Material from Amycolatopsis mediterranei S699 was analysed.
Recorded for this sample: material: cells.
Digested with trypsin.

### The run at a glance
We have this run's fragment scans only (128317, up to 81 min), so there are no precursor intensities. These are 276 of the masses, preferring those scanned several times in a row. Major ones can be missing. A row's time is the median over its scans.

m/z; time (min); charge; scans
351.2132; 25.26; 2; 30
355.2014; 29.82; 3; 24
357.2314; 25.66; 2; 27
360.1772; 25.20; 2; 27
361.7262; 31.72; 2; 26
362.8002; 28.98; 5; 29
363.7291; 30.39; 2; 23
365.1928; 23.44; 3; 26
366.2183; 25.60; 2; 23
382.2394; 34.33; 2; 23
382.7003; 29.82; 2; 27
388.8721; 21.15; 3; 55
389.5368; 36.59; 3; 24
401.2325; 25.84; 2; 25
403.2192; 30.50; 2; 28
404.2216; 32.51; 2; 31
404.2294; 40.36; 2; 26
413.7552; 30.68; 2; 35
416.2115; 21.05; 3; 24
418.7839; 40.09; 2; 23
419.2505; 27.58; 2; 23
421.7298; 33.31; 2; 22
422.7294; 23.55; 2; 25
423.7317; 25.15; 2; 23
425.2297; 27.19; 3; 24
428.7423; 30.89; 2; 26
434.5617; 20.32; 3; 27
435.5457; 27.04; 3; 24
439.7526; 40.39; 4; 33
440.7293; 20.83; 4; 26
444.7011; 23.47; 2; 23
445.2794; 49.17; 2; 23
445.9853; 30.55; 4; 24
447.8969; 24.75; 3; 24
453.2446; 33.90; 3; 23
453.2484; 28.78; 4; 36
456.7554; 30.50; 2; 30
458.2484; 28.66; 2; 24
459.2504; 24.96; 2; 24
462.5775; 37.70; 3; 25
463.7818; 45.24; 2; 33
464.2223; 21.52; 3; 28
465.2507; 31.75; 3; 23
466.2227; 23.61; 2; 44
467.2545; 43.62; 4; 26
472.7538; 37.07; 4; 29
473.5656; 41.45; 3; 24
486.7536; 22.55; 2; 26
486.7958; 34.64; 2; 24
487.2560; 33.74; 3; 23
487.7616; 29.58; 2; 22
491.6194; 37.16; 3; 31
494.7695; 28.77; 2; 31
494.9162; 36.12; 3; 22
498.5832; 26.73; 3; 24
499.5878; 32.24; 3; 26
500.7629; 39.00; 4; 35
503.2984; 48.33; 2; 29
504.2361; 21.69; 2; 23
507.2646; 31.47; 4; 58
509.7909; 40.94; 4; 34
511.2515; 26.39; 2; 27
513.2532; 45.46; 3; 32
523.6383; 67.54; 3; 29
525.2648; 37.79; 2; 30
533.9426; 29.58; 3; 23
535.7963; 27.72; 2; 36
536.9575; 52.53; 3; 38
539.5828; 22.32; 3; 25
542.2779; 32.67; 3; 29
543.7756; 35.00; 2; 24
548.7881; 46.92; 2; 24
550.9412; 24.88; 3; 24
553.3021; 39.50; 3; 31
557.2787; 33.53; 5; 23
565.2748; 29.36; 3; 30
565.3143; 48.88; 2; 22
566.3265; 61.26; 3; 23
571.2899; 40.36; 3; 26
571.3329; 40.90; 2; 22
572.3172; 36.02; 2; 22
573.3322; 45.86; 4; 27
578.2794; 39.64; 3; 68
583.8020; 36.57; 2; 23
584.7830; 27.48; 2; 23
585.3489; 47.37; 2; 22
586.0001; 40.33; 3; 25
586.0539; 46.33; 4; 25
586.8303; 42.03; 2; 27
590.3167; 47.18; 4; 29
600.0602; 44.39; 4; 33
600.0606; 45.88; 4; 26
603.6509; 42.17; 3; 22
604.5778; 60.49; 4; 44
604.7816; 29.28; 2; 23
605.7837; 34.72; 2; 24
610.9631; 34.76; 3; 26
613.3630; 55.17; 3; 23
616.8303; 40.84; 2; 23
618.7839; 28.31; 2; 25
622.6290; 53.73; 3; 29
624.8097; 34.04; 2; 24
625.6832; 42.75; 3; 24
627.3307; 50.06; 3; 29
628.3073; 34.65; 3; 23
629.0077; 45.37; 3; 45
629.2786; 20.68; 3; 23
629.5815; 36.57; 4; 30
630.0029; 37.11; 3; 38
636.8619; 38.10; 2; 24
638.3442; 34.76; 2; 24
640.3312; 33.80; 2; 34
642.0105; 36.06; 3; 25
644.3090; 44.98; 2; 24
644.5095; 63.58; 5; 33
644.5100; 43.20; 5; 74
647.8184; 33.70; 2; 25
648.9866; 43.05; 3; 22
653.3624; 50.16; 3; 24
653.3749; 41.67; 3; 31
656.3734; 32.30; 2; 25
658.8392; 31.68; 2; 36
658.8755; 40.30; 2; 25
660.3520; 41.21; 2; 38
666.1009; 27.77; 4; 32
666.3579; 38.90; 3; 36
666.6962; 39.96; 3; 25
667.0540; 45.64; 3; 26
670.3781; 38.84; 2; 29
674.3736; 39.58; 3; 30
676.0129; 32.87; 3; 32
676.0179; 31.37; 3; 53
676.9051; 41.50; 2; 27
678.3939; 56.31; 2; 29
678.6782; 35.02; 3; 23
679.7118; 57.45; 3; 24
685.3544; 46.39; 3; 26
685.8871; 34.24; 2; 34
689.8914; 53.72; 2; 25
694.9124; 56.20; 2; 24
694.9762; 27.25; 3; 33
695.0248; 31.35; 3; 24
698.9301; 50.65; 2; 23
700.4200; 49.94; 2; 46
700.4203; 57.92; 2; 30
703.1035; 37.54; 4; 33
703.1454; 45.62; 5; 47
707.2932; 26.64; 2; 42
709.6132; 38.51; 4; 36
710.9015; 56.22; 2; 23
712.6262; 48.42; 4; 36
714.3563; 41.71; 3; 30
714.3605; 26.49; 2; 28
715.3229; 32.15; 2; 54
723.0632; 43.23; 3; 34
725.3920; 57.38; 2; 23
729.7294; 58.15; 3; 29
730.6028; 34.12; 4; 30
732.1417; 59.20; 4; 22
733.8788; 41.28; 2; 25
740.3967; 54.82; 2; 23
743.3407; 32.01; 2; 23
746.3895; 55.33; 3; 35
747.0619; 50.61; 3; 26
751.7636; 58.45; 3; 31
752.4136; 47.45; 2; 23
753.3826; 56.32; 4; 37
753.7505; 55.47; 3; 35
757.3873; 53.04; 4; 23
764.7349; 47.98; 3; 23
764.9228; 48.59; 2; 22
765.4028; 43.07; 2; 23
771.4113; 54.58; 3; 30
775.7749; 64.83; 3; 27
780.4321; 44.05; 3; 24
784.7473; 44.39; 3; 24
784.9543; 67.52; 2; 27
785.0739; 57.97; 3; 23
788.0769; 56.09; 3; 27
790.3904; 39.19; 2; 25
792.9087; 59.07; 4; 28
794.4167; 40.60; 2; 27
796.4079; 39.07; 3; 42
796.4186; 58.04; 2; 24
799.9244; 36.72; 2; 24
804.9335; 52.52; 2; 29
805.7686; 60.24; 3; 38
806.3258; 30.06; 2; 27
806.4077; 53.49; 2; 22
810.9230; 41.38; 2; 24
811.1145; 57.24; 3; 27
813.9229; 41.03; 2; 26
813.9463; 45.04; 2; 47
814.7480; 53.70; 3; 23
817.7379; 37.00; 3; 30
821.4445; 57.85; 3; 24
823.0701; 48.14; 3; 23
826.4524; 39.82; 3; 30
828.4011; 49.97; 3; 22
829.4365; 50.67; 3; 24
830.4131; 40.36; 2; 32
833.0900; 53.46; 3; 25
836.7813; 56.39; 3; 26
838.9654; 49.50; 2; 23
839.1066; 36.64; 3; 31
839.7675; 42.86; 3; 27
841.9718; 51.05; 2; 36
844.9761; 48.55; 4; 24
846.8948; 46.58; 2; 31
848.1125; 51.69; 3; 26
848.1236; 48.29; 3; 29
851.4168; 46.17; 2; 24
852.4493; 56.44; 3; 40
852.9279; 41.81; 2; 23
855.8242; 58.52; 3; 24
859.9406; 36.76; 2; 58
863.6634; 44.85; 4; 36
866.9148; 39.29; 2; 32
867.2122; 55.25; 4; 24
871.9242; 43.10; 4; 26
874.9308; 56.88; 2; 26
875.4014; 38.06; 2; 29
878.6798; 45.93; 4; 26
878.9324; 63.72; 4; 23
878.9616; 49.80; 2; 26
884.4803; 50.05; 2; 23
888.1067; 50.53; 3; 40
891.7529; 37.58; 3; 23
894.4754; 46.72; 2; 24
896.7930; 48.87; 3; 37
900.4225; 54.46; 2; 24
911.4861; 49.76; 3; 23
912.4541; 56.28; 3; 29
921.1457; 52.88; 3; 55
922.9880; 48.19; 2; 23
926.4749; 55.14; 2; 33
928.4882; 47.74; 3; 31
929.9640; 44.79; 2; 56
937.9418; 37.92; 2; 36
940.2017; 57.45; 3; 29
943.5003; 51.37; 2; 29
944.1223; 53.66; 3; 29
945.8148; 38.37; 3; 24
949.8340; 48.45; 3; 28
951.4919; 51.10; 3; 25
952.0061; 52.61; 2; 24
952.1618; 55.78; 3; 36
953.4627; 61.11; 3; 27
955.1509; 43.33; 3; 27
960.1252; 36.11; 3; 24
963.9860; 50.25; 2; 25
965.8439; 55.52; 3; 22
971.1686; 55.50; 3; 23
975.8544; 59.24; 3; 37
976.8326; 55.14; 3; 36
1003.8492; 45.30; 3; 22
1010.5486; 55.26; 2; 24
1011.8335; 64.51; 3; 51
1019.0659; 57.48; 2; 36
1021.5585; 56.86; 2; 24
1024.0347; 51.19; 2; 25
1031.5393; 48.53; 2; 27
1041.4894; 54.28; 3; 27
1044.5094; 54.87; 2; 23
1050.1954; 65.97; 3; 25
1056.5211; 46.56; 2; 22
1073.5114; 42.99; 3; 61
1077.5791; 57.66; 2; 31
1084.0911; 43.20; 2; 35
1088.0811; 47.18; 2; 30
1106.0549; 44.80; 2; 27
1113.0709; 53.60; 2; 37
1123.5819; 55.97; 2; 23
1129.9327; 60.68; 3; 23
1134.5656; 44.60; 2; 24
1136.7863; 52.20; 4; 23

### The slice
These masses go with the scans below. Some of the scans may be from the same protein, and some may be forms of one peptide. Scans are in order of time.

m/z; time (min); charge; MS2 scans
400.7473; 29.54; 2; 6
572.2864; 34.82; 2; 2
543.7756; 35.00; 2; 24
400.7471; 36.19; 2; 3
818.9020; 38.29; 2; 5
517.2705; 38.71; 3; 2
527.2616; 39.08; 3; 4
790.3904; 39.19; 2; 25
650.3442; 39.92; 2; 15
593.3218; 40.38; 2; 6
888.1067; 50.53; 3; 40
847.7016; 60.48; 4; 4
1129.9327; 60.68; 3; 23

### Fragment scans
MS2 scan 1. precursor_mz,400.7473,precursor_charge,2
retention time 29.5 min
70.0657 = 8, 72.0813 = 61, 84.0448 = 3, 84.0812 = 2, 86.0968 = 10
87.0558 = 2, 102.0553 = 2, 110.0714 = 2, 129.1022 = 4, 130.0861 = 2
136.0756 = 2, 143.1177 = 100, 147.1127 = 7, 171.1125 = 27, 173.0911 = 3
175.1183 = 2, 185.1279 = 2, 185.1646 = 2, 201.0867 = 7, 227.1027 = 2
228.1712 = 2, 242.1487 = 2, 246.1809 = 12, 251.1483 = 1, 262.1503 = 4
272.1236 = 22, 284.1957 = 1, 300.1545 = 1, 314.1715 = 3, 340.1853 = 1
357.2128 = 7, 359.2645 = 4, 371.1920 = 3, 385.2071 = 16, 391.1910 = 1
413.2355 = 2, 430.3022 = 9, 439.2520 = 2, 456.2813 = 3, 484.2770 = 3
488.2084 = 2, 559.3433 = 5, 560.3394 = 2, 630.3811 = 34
Ion assignments:
  147.1127 y(1)
  246.1809 y(2)
  359.2645 y(3)
  430.3022 y(4)
  559.3433 y(5)
  630.3811 y(6)
  171.1125 b(2)
  242.1487 b(3)
  371.1920 b(4)
  129.1022 y(1)-H2O
  130.0861 y(1)-NH3
  228.1712 y(2)-H2O
  143.1177 a(2)
  173.0911 internal-AE-CO
  185.1279 internal-AL
  201.0867 internal-AE
  272.1236 internal-AEA
  284.1957 internal-ALV
  300.1545 internal-VAE
  314.1715 internal-EAL
  385.2071 internal-AEAL
  413.2355 internal-EALV
  72.0813 V immonium
  84.0448 E-H2O immonium
  84.0812 K-NH3 immonium
  86.0968 L/I immonium
  102.0553 E immonium
Match: AVAEALVK [very high]

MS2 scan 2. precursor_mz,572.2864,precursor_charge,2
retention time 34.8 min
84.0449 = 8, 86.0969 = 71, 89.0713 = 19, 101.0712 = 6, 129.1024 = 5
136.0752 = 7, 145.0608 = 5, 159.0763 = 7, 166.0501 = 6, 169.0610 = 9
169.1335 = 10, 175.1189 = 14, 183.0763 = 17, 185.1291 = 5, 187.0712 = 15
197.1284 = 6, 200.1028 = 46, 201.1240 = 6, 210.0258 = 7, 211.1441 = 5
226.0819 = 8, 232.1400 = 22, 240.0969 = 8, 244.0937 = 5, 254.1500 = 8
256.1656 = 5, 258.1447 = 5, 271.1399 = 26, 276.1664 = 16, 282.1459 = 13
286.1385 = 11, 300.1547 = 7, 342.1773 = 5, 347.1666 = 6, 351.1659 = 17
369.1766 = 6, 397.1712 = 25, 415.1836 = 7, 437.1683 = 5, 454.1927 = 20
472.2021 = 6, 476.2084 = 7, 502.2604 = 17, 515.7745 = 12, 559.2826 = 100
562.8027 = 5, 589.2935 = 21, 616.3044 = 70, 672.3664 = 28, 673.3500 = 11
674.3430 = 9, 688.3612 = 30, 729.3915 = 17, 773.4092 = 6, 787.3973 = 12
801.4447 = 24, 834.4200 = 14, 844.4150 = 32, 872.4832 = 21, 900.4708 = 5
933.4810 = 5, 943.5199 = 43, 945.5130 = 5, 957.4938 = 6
Ion assignments:
  175.1189 y(1)
  276.1664 y(2)
  502.2604 y(4)
  559.2826 y(5)
  672.3664 y(6)
  844.4150 y(7)
  957.4938 y(8)
  187.0712 b(2)
  300.1547 b(3)
  472.2021 b(4)
  271.1399 y(5)-H2O 2+
  169.0610 b(2)-H2O
  282.1459 b(3)-H2O
  454.1927 b(4)-H2O
  159.0763 a(2)
  84.0449 E-H2O immonium
  86.0969 L/I immonium
Match: EGLD(cam)IGPETR [low]; or EGLDIGPE(cam)TR [very low]

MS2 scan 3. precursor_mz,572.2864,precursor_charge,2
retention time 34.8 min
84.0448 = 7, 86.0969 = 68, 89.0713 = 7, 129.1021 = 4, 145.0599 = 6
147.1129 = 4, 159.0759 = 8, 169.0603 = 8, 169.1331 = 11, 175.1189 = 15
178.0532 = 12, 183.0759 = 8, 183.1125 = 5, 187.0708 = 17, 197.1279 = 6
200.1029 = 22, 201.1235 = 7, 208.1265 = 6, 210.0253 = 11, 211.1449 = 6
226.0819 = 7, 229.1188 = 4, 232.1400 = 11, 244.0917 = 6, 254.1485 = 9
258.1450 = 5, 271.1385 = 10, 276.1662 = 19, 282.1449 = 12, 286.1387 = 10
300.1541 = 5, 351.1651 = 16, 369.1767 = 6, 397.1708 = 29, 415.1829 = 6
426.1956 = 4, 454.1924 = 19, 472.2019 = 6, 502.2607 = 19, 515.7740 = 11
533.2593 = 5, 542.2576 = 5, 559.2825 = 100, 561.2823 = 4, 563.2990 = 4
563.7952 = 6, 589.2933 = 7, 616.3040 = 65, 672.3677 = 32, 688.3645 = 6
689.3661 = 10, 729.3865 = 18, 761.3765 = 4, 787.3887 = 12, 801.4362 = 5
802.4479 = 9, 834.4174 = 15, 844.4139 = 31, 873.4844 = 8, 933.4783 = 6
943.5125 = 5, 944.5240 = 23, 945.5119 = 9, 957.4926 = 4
Ion assignments:
  175.1189 y(1)
  276.1662 y(2)
  502.2607 y(4)
  559.2825 y(5)
  672.3677 y(6)
  844.4139 y(7)
  957.4926 y(8)
  187.0708 b(2)
  300.1541 b(3)
  472.2019 b(4)
  542.2576 y(5)-NH3
  271.1385 y(5)-H2O 2+
  169.0603 b(2)-H2O
  282.1449 b(3)-H2O
  454.1924 b(4)-H2O
  159.0759 a(2)
  258.1450 internal-LD(cam)-CO
  286.1387 internal-LD(cam)
  84.0448 E-H2O immonium
  86.0969 L/I immonium
Match: EGLD(cam)IGPETR [very low]; or EGLDIGPE(cam)TR [very low]

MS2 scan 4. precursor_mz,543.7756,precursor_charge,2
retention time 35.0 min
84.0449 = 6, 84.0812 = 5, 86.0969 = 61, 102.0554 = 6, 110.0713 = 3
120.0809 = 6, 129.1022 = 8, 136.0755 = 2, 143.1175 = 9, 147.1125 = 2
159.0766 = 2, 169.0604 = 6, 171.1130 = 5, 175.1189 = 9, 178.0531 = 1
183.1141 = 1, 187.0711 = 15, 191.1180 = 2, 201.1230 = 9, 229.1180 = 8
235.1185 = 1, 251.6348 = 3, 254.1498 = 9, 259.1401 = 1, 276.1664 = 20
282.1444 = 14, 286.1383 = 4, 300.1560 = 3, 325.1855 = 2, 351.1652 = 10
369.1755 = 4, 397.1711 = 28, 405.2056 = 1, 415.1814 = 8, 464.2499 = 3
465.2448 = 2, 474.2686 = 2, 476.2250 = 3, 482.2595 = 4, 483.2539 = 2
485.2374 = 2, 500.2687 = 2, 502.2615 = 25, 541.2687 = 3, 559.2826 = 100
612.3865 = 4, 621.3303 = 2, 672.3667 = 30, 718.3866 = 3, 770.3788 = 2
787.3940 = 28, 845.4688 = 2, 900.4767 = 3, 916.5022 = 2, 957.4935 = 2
Ion assignments:
  175.1189 y(1)
  276.1664 y(2)
  405.2056 y(3)
  502.2615 y(4)
  559.2826 y(5)
  672.3667 y(6)
  787.3940 y(7)
  900.4767 y(8)
  957.4935 y(9)
  187.0711 b(2)
  300.1560 b(3)
  415.1814 b(4)
  259.1401 y(2)-NH3
  485.2374 y(4)-NH3
  541.2687 y(5)-H2O
  169.0604 b(2)-H2O
  282.1444 b(3)-H2O
  397.1711 b(4)-H2O
  102.0554 a(1)
  159.0766 a(2)
  143.1175 internal-GL-CO
  171.1130 internal-GL
  201.1230 internal-LD-CO
  229.1180 internal-LD
  286.1383 internal-GLD
  84.0449 E-H2O immonium
  86.0969 L/I immonium
Match: EGLDIGPETR [very high]

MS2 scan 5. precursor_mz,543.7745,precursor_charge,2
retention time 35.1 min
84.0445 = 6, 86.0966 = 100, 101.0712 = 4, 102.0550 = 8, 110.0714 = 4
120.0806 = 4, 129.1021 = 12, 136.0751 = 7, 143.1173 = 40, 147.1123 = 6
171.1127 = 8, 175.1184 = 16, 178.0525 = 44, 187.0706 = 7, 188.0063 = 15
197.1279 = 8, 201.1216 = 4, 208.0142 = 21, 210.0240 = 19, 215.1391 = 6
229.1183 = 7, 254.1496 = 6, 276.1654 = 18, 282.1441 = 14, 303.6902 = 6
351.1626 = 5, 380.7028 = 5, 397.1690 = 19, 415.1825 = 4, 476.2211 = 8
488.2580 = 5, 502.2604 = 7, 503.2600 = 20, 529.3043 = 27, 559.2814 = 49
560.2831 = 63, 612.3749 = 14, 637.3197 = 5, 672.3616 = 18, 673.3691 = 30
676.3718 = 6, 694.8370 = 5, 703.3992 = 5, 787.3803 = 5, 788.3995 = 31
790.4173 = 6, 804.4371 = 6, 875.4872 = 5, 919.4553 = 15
Same precursor as scan 4 and at about the same time. Recurring here: that scan's b(2), b(4), y(1), y(2), y(4), y(5) and y(6).
Ion assignments:
  175.1184 y(1)
  276.1654 y(2)
  502.2604 y(4)
  559.2814 y(5)
  672.3616 y(6)
  187.0706 b(2)
  415.1825 b(4)
  282.1441 b(3)-H2O
  397.1690 b(4)-H2O
  102.0550 a(1)
  84.0445 E-H2O immonium
  86.0966 L/I immonium
Match: EGLDIGPETR [very high]

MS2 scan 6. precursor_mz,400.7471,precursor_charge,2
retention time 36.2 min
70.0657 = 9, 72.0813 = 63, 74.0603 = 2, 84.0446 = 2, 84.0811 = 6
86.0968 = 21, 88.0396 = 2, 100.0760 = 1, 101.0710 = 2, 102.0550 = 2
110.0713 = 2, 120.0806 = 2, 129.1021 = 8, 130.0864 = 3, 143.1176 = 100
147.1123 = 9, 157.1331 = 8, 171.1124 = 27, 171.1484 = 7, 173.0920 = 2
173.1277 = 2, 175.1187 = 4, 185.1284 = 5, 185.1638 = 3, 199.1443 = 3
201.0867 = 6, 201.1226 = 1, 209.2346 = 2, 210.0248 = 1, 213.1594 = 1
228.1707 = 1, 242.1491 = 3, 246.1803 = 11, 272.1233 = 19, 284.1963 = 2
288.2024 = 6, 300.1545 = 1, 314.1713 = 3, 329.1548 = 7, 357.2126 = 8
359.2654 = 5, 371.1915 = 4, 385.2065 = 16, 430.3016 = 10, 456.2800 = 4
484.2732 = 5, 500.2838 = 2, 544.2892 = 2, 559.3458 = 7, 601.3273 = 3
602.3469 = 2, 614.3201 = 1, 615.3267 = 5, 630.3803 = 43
Same precursor as scan 1, but 7 min later. Shared peaks include scan 1's b(3), b(4), y(1), y(2), y(3), y(4), y(5) and y(6).
Ion assignments:
  147.1123 y(1)
  246.1803 y(2)
  359.2654 y(3)
  430.3016 y(4)
  559.3458 y(5)
  630.3803 y(6)
  171.1124 b(2)
  242.1491 b(3)
  371.1915 b(4)
  129.1021 y(1)-H2O
  130.0864 y(1)-NH3
  228.1707 y(2)-H2O
  143.1176 a(2)
  157.1331 internal-AL-CO
  173.0920 internal-AE-CO
  185.1284 internal-AL
  185.1638 internal-LV-CO
  201.0867 internal-AE
  213.1594 internal-LV
  272.1233 internal-AEA
  284.1963 internal-ALV
  300.1545 internal-VAE
  314.1713 internal-EAL
  385.2065 internal-AEAL
  72.0813 V immonium
  84.0446 E-H2O immonium
  84.0811 K-NH3 immonium
  86.0968 L/I immonium
  102.0550 E immonium
Match: AVAEALVK [very high]

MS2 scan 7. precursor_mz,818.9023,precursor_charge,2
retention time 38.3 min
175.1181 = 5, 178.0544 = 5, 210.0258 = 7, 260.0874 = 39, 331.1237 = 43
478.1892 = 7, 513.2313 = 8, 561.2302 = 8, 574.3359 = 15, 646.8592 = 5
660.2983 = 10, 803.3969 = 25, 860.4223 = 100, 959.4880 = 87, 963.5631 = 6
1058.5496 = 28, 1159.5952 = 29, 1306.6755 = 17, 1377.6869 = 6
Ion assignments:
  175.1181 y(1)
  574.3359 y(6)
  803.3969 y(9)
  860.4223 y(10)
  959.4880 y(11)
  1058.5496 y(12)
  1159.5952 y(13)
  1306.6755 y(14)
  1377.6869 y(15)
  260.0874 b(2)
  331.1237 b(3)
  478.1892 b(4)
  561.2302 b(5)-H2O
  660.2983 b(6)-H2O
Match: (cam)-SDAFTVVGGGDSAAAVR [low]; or SD(cam)AFTVVGGGDSAAAVR [very low]

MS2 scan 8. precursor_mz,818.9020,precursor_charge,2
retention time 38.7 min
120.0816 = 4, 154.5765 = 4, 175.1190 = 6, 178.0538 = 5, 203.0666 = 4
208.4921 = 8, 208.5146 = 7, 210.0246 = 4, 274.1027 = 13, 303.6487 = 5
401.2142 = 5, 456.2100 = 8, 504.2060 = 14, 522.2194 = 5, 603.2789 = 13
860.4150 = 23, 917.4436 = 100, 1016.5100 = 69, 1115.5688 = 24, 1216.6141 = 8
Ion assignments:
  175.1190 y(1)
  860.4150 y(9)
  917.4436 y(10)
  1016.5100 y(11)
  1115.5688 y(12)
  1216.6141 y(13)
  203.0666 b(2)
  274.1027 b(3)
  522.2194 b(5)
  504.2060 b(5)-H2O
  603.2789 b(6)-H2O
  120.0816 F immonium
Match: SDAFTVVGGGD(cam)SAAAVR [moderate]

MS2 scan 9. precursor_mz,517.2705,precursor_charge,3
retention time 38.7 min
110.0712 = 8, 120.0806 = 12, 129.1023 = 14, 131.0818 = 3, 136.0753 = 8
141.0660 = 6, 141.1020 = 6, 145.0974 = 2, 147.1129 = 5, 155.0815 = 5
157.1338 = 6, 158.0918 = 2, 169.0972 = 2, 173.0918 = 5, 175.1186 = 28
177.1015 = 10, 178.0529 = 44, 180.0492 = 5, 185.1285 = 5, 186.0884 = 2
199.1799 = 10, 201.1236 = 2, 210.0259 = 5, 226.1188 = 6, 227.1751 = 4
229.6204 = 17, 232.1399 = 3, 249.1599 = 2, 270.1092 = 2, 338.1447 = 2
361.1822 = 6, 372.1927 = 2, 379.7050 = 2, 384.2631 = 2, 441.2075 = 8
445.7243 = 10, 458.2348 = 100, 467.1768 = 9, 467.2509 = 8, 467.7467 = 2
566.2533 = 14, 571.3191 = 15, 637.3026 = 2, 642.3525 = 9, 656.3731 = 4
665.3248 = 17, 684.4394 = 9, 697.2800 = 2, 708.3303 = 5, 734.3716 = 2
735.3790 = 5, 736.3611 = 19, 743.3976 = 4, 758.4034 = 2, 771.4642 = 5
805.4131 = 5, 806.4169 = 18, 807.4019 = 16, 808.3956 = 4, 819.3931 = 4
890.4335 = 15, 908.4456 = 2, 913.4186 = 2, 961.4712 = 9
Ion assignments:
  175.1186 y(1)
  361.1822 y(3)
  458.2348 y(4)
  229.6204 y(4) 2+
  571.3191 y(5)
  642.3525 y(6)
  743.3976 y(7)
  338.1447 b(3)
  566.2533 b(5)
  665.3248 b(6)
  736.3611 b(7)
  807.4019 b(8)
  908.4456 b(9)
  158.0918 y(1)-NH3
  441.2075 y(4)-NH3
  890.4335 b(9)-H2O
  445.7243 b(9)-H2O 2+
  961.4712 b(10)-H2O
  173.0918 a(2)
  141.1020 internal-PA-CO
  157.1338 internal-AI-CO
  169.0972 internal-PA
  185.1285 internal-AI
  110.0712 H immonium
Match: AEHEVVAATAIPADR [very high]

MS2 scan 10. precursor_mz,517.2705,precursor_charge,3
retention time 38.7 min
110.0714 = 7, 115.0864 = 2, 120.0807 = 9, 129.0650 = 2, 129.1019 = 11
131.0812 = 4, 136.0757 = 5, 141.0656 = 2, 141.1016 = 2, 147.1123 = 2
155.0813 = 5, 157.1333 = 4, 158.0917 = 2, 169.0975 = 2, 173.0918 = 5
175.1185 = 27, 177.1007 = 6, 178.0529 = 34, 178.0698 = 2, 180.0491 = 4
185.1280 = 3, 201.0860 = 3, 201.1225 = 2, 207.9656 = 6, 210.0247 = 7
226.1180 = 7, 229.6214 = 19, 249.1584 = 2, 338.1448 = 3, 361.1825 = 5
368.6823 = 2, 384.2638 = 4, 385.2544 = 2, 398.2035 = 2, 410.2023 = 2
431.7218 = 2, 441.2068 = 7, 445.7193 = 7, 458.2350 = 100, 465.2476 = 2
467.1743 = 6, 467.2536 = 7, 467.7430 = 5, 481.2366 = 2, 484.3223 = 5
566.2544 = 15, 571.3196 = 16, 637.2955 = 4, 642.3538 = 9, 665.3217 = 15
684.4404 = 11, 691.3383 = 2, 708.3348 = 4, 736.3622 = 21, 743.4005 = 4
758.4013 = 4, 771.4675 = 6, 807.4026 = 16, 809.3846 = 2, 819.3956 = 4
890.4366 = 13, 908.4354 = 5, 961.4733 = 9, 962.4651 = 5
Same precursor as scan 9 and at about the same time. The peaks in common include that scan's b(9), y(1), y(3), y(4), y(4) 2+, y(5), y(6) and y(7).
Ion assignments:
  175.1185 y(1)
  361.1825 y(3)
  458.2350 y(4)
  229.6214 y(4) 2+
  571.3196 y(5)
  642.3538 y(6)
  743.4005 y(7)
  201.0860 b(2)
  338.1448 b(3)
  566.2544 b(5)
  665.3217 b(6)
  736.3622 b(7)
  368.6823 b(7) 2+
  807.4026 b(8)
  908.4354 b(9)
  158.0917 y(1)-NH3
  441.2068 y(4)-NH3
  890.4366 b(9)-H2O
  445.7193 b(9)-H2O 2+
  961.4733 b(10)-H2O
  481.2366 b(10)-H2O 2+
  173.0918 a(2)
  141.1016 internal-PA-CO
  157.1333 internal-AI-CO
  169.0975 internal-PA
  185.1280 internal-AI
  465.2476 internal-HEVV
  110.0714 H immonium
Match: AEHEVVAATAIPADR [very high]

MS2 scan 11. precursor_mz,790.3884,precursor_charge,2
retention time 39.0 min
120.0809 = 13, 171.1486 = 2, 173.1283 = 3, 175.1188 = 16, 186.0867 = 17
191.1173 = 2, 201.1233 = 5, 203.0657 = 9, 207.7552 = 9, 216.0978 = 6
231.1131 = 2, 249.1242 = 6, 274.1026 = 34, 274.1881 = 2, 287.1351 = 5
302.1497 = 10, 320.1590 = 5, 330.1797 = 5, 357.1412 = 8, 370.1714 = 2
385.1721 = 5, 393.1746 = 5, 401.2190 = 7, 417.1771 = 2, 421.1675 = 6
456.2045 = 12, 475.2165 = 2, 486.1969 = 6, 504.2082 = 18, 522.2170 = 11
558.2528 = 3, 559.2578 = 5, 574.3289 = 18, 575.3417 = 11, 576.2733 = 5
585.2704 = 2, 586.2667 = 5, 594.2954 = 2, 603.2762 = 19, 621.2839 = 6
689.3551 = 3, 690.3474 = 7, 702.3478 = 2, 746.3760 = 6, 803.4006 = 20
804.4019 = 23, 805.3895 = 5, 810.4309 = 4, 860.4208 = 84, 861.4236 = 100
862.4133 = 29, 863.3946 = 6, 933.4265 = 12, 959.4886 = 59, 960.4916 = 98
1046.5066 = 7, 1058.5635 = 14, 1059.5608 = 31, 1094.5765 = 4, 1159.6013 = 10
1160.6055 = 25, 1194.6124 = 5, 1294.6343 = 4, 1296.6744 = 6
Ion assignments:
  175.1188 y(1)
  274.1881 y(2)
  574.3289 y(6)
  689.3551 y(7)
  746.3760 y(8)
  803.4006 y(9)
  860.4208 y(10)
  959.4886 y(11)
  1058.5635 y(12)
  1159.6013 y(13)
  203.0657 b(2)
  274.1026 b(3)
  421.1675 b(4)
  522.2170 b(5)
  621.2839 b(6)
  504.2082 b(5)-H2O
  603.2762 b(6)-H2O
  702.3478 b(7)-H2O
  393.1746 a(4)
  173.1283 internal-TV-CO
  201.1233 internal-TV
  231.1131 internal-FT-H2O
  249.1242 internal-FT
  302.1497 internal-AFT-H2O
  320.1590 internal-AFT
  120.0809 F immonium
Match: SDAFTVVGGGDSAAAVR [very high]

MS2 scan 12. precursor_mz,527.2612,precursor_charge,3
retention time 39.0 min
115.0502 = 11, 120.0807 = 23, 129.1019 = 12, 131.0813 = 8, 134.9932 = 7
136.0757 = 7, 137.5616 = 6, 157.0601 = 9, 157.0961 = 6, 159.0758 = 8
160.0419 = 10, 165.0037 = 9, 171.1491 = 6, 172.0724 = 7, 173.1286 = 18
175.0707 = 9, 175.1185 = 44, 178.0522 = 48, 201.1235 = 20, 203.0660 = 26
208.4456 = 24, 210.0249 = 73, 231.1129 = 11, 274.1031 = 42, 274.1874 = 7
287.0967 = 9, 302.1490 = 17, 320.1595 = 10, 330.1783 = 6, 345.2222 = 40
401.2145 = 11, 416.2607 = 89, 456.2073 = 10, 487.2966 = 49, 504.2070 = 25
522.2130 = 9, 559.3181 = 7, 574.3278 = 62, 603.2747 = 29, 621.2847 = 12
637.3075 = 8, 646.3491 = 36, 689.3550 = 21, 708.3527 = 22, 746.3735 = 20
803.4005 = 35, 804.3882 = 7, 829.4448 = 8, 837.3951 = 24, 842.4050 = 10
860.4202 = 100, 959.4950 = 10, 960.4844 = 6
Same neutral mass as scan 11, at another charge and at about the same time. The peaks in common include that scan's y(1), y(2), y(6), y(7), y(8), y(9), y(10) and y(11).
Ion assignments:
  175.1185 y(1)
  274.1874 y(2)
  345.2222 y(3)
  416.2607 y(4)
  487.2966 y(5)
  574.3278 y(6)
  689.3550 y(7)
  746.3735 y(8)
  803.4005 y(9)
  860.4202 y(10)
  959.4950 y(11)
  203.0660 b(2)
  274.1031 b(3)
  522.2130 b(5)
  621.2847 b(6)
  842.4050 y(10)-H2O
  504.2070 b(5)-H2O
  603.2747 b(6)-H2O
  175.0707 a(2)
  115.0502 internal-GG
  129.1019 internal-VG-CO
  131.0813 internal-SA-CO
  157.0961 internal-VG
  159.0758 internal-SA
  172.0724 internal-GGG
  173.1286 internal-TV-CO
  201.1235 internal-TV
  287.0967 internal-GGGD
  302.1490 internal-AFT-H2O
  320.1595 internal-AFT
  120.0807 F immonium
Match: SDAFTVVGGGDSAAAVR [very high]

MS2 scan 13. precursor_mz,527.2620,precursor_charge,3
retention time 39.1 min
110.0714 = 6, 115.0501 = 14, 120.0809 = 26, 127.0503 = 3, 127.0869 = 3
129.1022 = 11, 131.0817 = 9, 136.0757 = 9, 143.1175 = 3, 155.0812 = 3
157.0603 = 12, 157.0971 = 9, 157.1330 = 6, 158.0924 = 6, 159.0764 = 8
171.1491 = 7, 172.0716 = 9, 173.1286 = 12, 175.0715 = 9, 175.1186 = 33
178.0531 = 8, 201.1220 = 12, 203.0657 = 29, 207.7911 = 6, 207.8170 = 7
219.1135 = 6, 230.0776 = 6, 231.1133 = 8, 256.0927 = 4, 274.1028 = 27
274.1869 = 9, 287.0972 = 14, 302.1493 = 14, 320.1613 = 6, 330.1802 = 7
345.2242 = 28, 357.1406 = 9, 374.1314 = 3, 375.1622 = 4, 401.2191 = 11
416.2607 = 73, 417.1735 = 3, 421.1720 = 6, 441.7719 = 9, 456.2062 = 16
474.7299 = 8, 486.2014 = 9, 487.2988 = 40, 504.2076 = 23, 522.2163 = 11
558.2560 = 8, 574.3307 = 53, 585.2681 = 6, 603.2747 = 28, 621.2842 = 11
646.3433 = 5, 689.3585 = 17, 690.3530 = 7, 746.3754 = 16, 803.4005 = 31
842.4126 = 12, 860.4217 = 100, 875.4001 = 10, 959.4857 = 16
Same neutral mass as scan 11, at another charge and at about the same time. Shared peaks include that scan's y(1), y(2), y(6), y(7), y(8), y(9), y(10) and y(11).
Ion assignments:
  175.1186 y(1)
  274.1869 y(2)
  345.2242 y(3)
  416.2607 y(4)
  487.2988 y(5)
  574.3307 y(6)
  689.3585 y(7)
  746.3754 y(8)
  803.4005 y(9)
  860.4217 y(10)
  959.4857 y(11)
  203.0657 b(2)
  274.1028 b(3)
  421.1720 b(4)
  522.2163 b(5)
  621.2842 b(6)
  158.0924 y(1)-NH3
  842.4126 y(10)-H2O
  256.0927 b(3)-H2O
  504.2076 b(5)-H2O
  603.2747 b(6)-H2O
  175.0715 a(2)
  115.0501 internal-GG
  129.1022 internal-VG-CO
  131.0817 internal-SA-CO
  157.0971 internal-VG
  159.0764 internal-SA
  172.0716 internal-GGG
  173.1286 internal-TV-CO
  201.1220 internal-TV
  219.1135 internal-AF
  230.0776 internal-GGD
  287.0972 internal-GGGD
  302.1493 internal-AFT-H2O
  320.1613 internal-AFT
  120.0809 F immonium
Match: SDAFTVVGGGDSAAAVR [very high]

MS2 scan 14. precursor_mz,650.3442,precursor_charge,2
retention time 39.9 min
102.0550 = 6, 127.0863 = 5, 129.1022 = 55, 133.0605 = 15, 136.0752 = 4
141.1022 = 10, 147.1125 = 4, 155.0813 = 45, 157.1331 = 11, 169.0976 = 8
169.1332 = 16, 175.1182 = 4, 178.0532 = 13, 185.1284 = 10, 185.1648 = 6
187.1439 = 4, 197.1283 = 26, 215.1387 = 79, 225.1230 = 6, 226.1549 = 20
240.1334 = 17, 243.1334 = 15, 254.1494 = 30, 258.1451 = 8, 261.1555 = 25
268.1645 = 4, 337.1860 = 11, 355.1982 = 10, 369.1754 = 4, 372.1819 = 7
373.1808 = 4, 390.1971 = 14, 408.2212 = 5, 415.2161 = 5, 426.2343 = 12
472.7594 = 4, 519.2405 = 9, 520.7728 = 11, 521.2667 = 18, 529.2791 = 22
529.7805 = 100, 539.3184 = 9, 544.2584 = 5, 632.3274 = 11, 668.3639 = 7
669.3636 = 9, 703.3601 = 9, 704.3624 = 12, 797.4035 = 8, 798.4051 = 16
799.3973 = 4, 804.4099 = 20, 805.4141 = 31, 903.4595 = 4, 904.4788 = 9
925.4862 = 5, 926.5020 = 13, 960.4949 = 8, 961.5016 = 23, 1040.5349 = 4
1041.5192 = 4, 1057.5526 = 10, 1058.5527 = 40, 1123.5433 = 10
Ion assignments:
  133.0605 y(1)
  261.1555 y(2)
  390.1971 y(3)
  519.2405 y(4)
  632.3274 y(5)
  703.3601 y(6)
  804.4099 y(7)
  960.4949 y(9)
  1057.5526 y(10)
  529.2791 y(10) 2+
  243.1334 b(2)
  668.3639 b(7)
  225.1230 b(2)-H2O
  102.0550 a(1)
  215.1387 a(2)
  240.1334 internal-GVT-H2O
  254.1494 internal-PGV
  258.1451 internal-GVT
  268.1645 internal-LPG
  355.1982 internal-PGVT
  415.2161 internal-TALE
  426.2343 internal-PGVTA
  539.3184 internal-PGVTAL
Match: ELPGVTALEEKN [very high]

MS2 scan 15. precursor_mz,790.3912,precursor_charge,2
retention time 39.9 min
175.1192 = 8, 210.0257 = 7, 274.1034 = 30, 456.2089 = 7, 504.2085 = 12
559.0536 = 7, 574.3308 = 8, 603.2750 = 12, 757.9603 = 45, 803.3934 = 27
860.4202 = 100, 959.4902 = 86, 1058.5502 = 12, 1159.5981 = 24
The same neutral mass as scan 13, at another charge. The peaks in common include that scan's b(3), y(1), y(6), y(9), y(10) and y(11).
Ion assignments:
  175.1192 y(1)
  574.3308 y(6)
  803.3934 y(9)
  860.4202 y(10)
  959.4902 y(11)
  1058.5502 y(12)
  1159.5981 y(13)
  274.1034 b(3)
  504.2085 b(5)-H2O
  603.2750 b(6)-H2O
Match: SDAFTVVGGGDSAAAVR [very high]

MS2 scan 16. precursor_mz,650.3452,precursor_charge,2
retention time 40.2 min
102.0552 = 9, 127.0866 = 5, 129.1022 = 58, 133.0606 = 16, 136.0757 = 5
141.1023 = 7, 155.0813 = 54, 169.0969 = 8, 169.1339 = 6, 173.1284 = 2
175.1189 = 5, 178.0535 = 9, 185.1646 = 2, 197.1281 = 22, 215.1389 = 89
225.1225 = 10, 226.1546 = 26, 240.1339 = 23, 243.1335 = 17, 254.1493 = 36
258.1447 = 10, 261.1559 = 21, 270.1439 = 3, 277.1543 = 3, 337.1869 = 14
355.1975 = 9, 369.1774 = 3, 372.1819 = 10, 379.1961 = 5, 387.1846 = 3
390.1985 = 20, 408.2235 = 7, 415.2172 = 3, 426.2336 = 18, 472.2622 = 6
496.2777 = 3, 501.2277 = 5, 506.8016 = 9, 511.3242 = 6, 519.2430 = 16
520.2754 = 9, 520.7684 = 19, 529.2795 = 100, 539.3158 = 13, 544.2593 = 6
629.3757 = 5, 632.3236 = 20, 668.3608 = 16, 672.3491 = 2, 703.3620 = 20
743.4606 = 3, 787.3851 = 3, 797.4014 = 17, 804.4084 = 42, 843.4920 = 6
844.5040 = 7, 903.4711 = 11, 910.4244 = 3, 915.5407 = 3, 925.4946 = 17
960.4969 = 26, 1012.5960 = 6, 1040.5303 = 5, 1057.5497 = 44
The same precursor as scan 14 and at about the same time. The peaks in common include that scan's y(3), y(4), y(5), y(6), y(7), y(9), y(10) and y(10) 2+.
Ion assignments:
  133.0606 y(1)
  261.1559 y(2)
  390.1985 y(3)
  519.2430 y(4)
  632.3236 y(5)
  703.3620 y(6)
  804.4084 y(7)
  903.4711 y(8)
  960.4969 y(9)
  1057.5497 y(10)
  529.2795 y(10) 2+
  243.1335 b(2)
  496.2777 b(5)
  668.3608 b(7)
  501.2277 y(4)-H2O
  787.3851 y(7)-NH3
  1040.5303 y(10)-NH3
  520.2754 y(10)-H2O 2+
  520.7684 y(10)-NH3 2+
  225.1225 b(2)-H2O
  379.1961 b(4)-H2O
  102.0552 a(1)
  215.1389 a(2)
  127.0866 internal-PG-CO
  155.0813 internal-PG
  240.1339 internal-EK-H2O
  254.1493 internal-PGV
  258.1447 internal-EK
  355.1975 internal-PGVT
  369.1774 internal-EEK-H2O
  387.1846 internal-EEK
  415.2172 internal-TALE
  426.2336 internal-PGVTA
  539.3158 internal-PGVTAL
Match: ELPGVTALEEKN [very high]

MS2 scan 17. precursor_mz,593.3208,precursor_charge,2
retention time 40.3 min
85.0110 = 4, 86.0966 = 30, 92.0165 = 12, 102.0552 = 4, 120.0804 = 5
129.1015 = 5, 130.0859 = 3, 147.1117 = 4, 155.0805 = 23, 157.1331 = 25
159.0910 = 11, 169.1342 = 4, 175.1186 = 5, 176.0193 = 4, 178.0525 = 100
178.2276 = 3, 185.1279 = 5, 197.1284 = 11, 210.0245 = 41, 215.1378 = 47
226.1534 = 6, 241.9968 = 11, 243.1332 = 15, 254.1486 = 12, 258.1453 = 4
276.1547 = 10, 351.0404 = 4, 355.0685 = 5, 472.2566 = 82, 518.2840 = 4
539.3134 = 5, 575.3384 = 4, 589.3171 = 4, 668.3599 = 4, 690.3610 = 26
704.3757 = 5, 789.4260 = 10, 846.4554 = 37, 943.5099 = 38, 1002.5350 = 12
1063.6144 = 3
Against scan 14, the neutral mass is about 114.05 Da lighter. The peaks in common include that scan's b(2) and b(7). Shifted by that mass: scan 14's y(2) to 147.1117 (y(1) here), y(3) to 276.1547 (y(2) here), y(5) to 518.2840 (y(4) here), y(6) to 589.3171 (y(5) here), y(7) to 690.3610 (y(6) here).
Ion assignments:
  147.1117 y(1)
  276.1547 y(2)
  518.2840 y(4)
  589.3171 y(5)
  690.3610 y(6)
  789.4260 y(7)
  846.4554 y(8)
  943.5099 y(9)
  472.2566 y(9) 2+
  243.1332 b(2)
  668.3599 b(7)
  129.1015 y(1)-H2O
  130.0859 y(1)-NH3
  258.1453 y(2)-H2O
  102.0552 a(1)
  215.1378 a(2)
  155.0805 internal-PG
  157.1331 internal-AL-CO
  185.1279 internal-AL
  254.1486 internal-PGV
  539.3134 internal-PGVTAL
  86.0966 L/I immonium
Match: ELPGVTALEEK [very high]

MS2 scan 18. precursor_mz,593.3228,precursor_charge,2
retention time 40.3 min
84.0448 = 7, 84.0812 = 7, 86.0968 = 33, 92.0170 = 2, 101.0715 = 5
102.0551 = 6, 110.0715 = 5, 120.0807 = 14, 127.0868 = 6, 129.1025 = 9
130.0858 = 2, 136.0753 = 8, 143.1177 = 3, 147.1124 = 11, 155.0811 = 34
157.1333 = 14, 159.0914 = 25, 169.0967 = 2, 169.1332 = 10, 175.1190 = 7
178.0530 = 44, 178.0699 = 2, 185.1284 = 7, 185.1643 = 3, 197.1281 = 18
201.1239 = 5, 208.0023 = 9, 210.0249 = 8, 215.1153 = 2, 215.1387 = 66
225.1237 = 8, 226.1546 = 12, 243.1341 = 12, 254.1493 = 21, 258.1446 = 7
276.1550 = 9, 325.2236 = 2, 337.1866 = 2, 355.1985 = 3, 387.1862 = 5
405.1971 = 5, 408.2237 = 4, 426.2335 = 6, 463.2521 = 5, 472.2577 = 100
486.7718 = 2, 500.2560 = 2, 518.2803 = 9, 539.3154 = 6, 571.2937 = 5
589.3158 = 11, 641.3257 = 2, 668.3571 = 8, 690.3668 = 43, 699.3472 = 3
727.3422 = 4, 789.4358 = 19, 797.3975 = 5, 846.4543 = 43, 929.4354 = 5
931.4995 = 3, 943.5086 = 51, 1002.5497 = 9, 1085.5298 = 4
Same precursor as scan 17 and at about the same time. The peaks in common include scan 17's y(2), y(4), y(5), y(6), y(7), y(8), y(9) and y(9) 2+.
Ion assignments:
  147.1124 y(1)
  276.1550 y(2)
  405.1971 y(3)
  518.2803 y(4)
  589.3158 y(5)
  690.3668 y(6)
  789.4358 y(7)
  846.4543 y(8)
  943.5086 y(9)
  472.2577 y(9) 2+
  243.1341 b(2)
  668.3571 b(7)
  129.1025 y(1)-H2O
  130.0858 y(1)-NH3
  258.1446 y(2)-H2O
  387.1862 y(3)-H2O
  463.2521 y(9)-H2O 2+
  225.1237 b(2)-H2O
  102.0551 a(1)
  215.1387 a(2)
  127.0868 internal-PG-CO
  155.0811 internal-PG
  157.1333 internal-AL-CO
  185.1284 internal-AL
  201.1239 internal-VT
  254.1493 internal-PGV
  355.1985 internal-PGVT
  426.2335 internal-PGVTA
  539.3154 internal-PGVTAL
  84.0448 E-H2O immonium
  84.0812 K-NH3 immonium
  86.0968 L/I immonium
Match: ELPGVTALEEK [very high]

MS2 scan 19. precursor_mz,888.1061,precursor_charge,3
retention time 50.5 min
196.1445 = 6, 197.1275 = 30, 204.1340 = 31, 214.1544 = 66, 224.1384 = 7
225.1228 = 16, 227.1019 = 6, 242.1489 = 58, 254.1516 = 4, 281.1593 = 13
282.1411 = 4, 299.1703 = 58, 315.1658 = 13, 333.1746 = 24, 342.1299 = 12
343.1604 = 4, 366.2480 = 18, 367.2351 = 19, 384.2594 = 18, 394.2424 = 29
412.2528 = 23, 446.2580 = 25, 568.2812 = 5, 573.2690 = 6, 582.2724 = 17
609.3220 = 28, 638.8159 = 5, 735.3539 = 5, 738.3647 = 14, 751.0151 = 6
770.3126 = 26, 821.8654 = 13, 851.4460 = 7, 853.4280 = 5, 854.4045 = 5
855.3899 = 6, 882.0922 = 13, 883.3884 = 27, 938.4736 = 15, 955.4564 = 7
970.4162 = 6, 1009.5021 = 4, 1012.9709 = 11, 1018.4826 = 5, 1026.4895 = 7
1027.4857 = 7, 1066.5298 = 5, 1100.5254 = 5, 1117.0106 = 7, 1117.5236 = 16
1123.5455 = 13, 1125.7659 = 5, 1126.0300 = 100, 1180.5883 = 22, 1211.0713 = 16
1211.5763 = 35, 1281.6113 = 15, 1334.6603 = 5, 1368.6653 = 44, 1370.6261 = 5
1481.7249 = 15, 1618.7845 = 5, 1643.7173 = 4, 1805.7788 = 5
Ion assignments:
  204.1340 y(2)
  333.1746 y(3)
  446.2580 y(4)
  609.3220 y(5)
  738.3647 y(6)
  851.4460 y(7)
  938.4736 y(8)
  1009.5021 y(9)
  1066.5298 y(10)
  1123.5455 y(11)
  1180.5883 y(12)
  1281.6113 y(13)
  1368.6653 y(14)
  1481.7249 y(15)
  1618.7845 y(16)
  853.4280 y(17) 2+
  955.4564 y(19) 2+
  1012.9709 y(20) 2+
  1126.0300 y(22) 2+
  1211.0713 y(24) 2+
  242.1489 b(2)
  299.1703 b(3)
  412.2528 b(4)
  1027.4857 b(21) 2+
  315.1658 y(3)-H2O
  1117.0106 y(22)-H2O 2+
  1117.5236 y(22)-NH3 2+
  224.1384 b(2)-H2O
  225.1228 b(2)-NH3
  281.1593 b(3)-H2O
  282.1411 b(3)-NH3
  394.2424 b(4)-H2O
  735.3539 b(7)-H2O
  1026.4895 b(10)-H2O
  582.2724 b(11)-H2O 2+
  638.8159 b(12)-H2O 2+
  854.4045 b(18)-NH3 2+
  1018.4826 b(21)-H2O 2+
  1100.5254 b(22)-NH3 2+
  214.1544 a(2)
  384.2594 a(4)
  882.0922 parent-H2O 3+
  227.1019 internal-PE
  342.1299 internal-PED
  1211.5763 y(24) 2+ 13C
Match: QLGLPEDGFSHISTGGGASLEYLEGK [very high]

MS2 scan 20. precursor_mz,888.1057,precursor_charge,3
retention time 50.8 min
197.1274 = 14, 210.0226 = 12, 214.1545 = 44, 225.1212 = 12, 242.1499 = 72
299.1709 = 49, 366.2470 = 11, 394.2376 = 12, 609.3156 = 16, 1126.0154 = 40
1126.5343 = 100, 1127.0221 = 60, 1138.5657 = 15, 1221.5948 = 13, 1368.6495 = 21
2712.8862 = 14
Same precursor as scan 19 and at about the same time. Recurring here: scan 19's b(2), b(3), y(5), y(14) and y(22) 2+.
Ion assignments:
  609.3156 y(5)
  1368.6495 y(14)
  1126.0154 y(22) 2+
  242.1499 b(2)
  299.1709 b(3)
  225.1212 b(2)-NH3
  394.2376 b(4)-H2O
  214.1545 a(2)
Match: QLGLPEDGFSHISTGGGASLEYLEGK [low]

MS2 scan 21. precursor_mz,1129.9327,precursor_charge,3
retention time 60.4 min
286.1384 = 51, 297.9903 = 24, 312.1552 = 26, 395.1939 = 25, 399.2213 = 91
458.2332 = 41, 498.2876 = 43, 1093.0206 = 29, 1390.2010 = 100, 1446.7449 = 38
Ion assignments:
  458.2332 y(4)
  286.1384 b(3)
  399.2213 b(4)
  498.2876 b(5)
  312.1552 internal-PVD
Match: GVELVLPVDVLAATGFAADAEHEVVAATAIPADR [low]

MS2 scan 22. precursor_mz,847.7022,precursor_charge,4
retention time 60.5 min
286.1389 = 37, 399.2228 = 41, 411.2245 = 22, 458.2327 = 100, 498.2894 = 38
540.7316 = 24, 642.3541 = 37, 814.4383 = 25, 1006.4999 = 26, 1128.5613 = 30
Ion assignments:
  458.2327 y(4)
  642.3541 y(6)
  814.4383 y(8)
  286.1389 b(3)
  399.2228 b(4)
  498.2894 b(5)
  411.2245 internal-PVDV
Match: GVELVLPVDVLAATGFAADAEHEVVAATAIPADR [low]

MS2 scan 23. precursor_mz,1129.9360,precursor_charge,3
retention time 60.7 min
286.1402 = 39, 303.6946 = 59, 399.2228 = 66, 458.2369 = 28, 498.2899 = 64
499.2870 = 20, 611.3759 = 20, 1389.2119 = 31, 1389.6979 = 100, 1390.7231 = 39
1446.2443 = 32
Ion assignments:
  458.2369 y(4)
  1389.2119 y(28) 2+
  286.1402 b(3)
  399.2228 b(4)
  498.2899 b(5)
  611.3759 b(6)
Match: GVELVLPVDVLAATGFAADAEHEVVAATAIPADR [low]

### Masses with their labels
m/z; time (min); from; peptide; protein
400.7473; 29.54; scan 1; AVAEALVK; pgk
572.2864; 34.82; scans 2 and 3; EGLD(cam)IGPETR (site uncertain); pgk
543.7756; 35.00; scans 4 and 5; EGLDIGPETR; pgk
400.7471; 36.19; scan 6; AVAEALVK; pgk
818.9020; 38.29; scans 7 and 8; SDAFTVVGGGD(cam)SAAAVR (uncertain); pgk, if the peptide is right
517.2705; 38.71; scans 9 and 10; AEHEVVAATAIPADR; pgk
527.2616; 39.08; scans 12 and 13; SDAFTVVGGGDSAAAVR; pgk
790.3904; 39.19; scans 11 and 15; SDAFTVVGGGDSAAAVR; pgk
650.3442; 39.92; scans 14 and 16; ELPGVTALEEKN; pgk
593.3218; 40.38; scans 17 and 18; ELPGVTALEEK; pgk
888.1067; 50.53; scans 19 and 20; QLGLPEDGFSHISTGGGASLEYLEGK; pgk
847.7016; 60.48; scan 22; GVELVLPVDVLAATGFAADAEHEVVAATAIPADR (uncertain); pgk, if the peptide is right
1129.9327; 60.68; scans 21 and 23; GVELVLPVDVLAATGFAADAEHEVVAATAIPADR (uncertain); pgk, if the peptide is right

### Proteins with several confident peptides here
- Scans 1, 2, 4, 5, 6, 9, 10, 11, 12, 13, 14, 15, 16, 17, 18 and 19: 7 peptides of Phosphoglycerate kinase (pgk, A0A9R0NVD3). These scans cover residues 285-309 and 342-404 of its 404 residues. Scans 3, 7, 8, 20, 21, 22 and 23 may belong here too.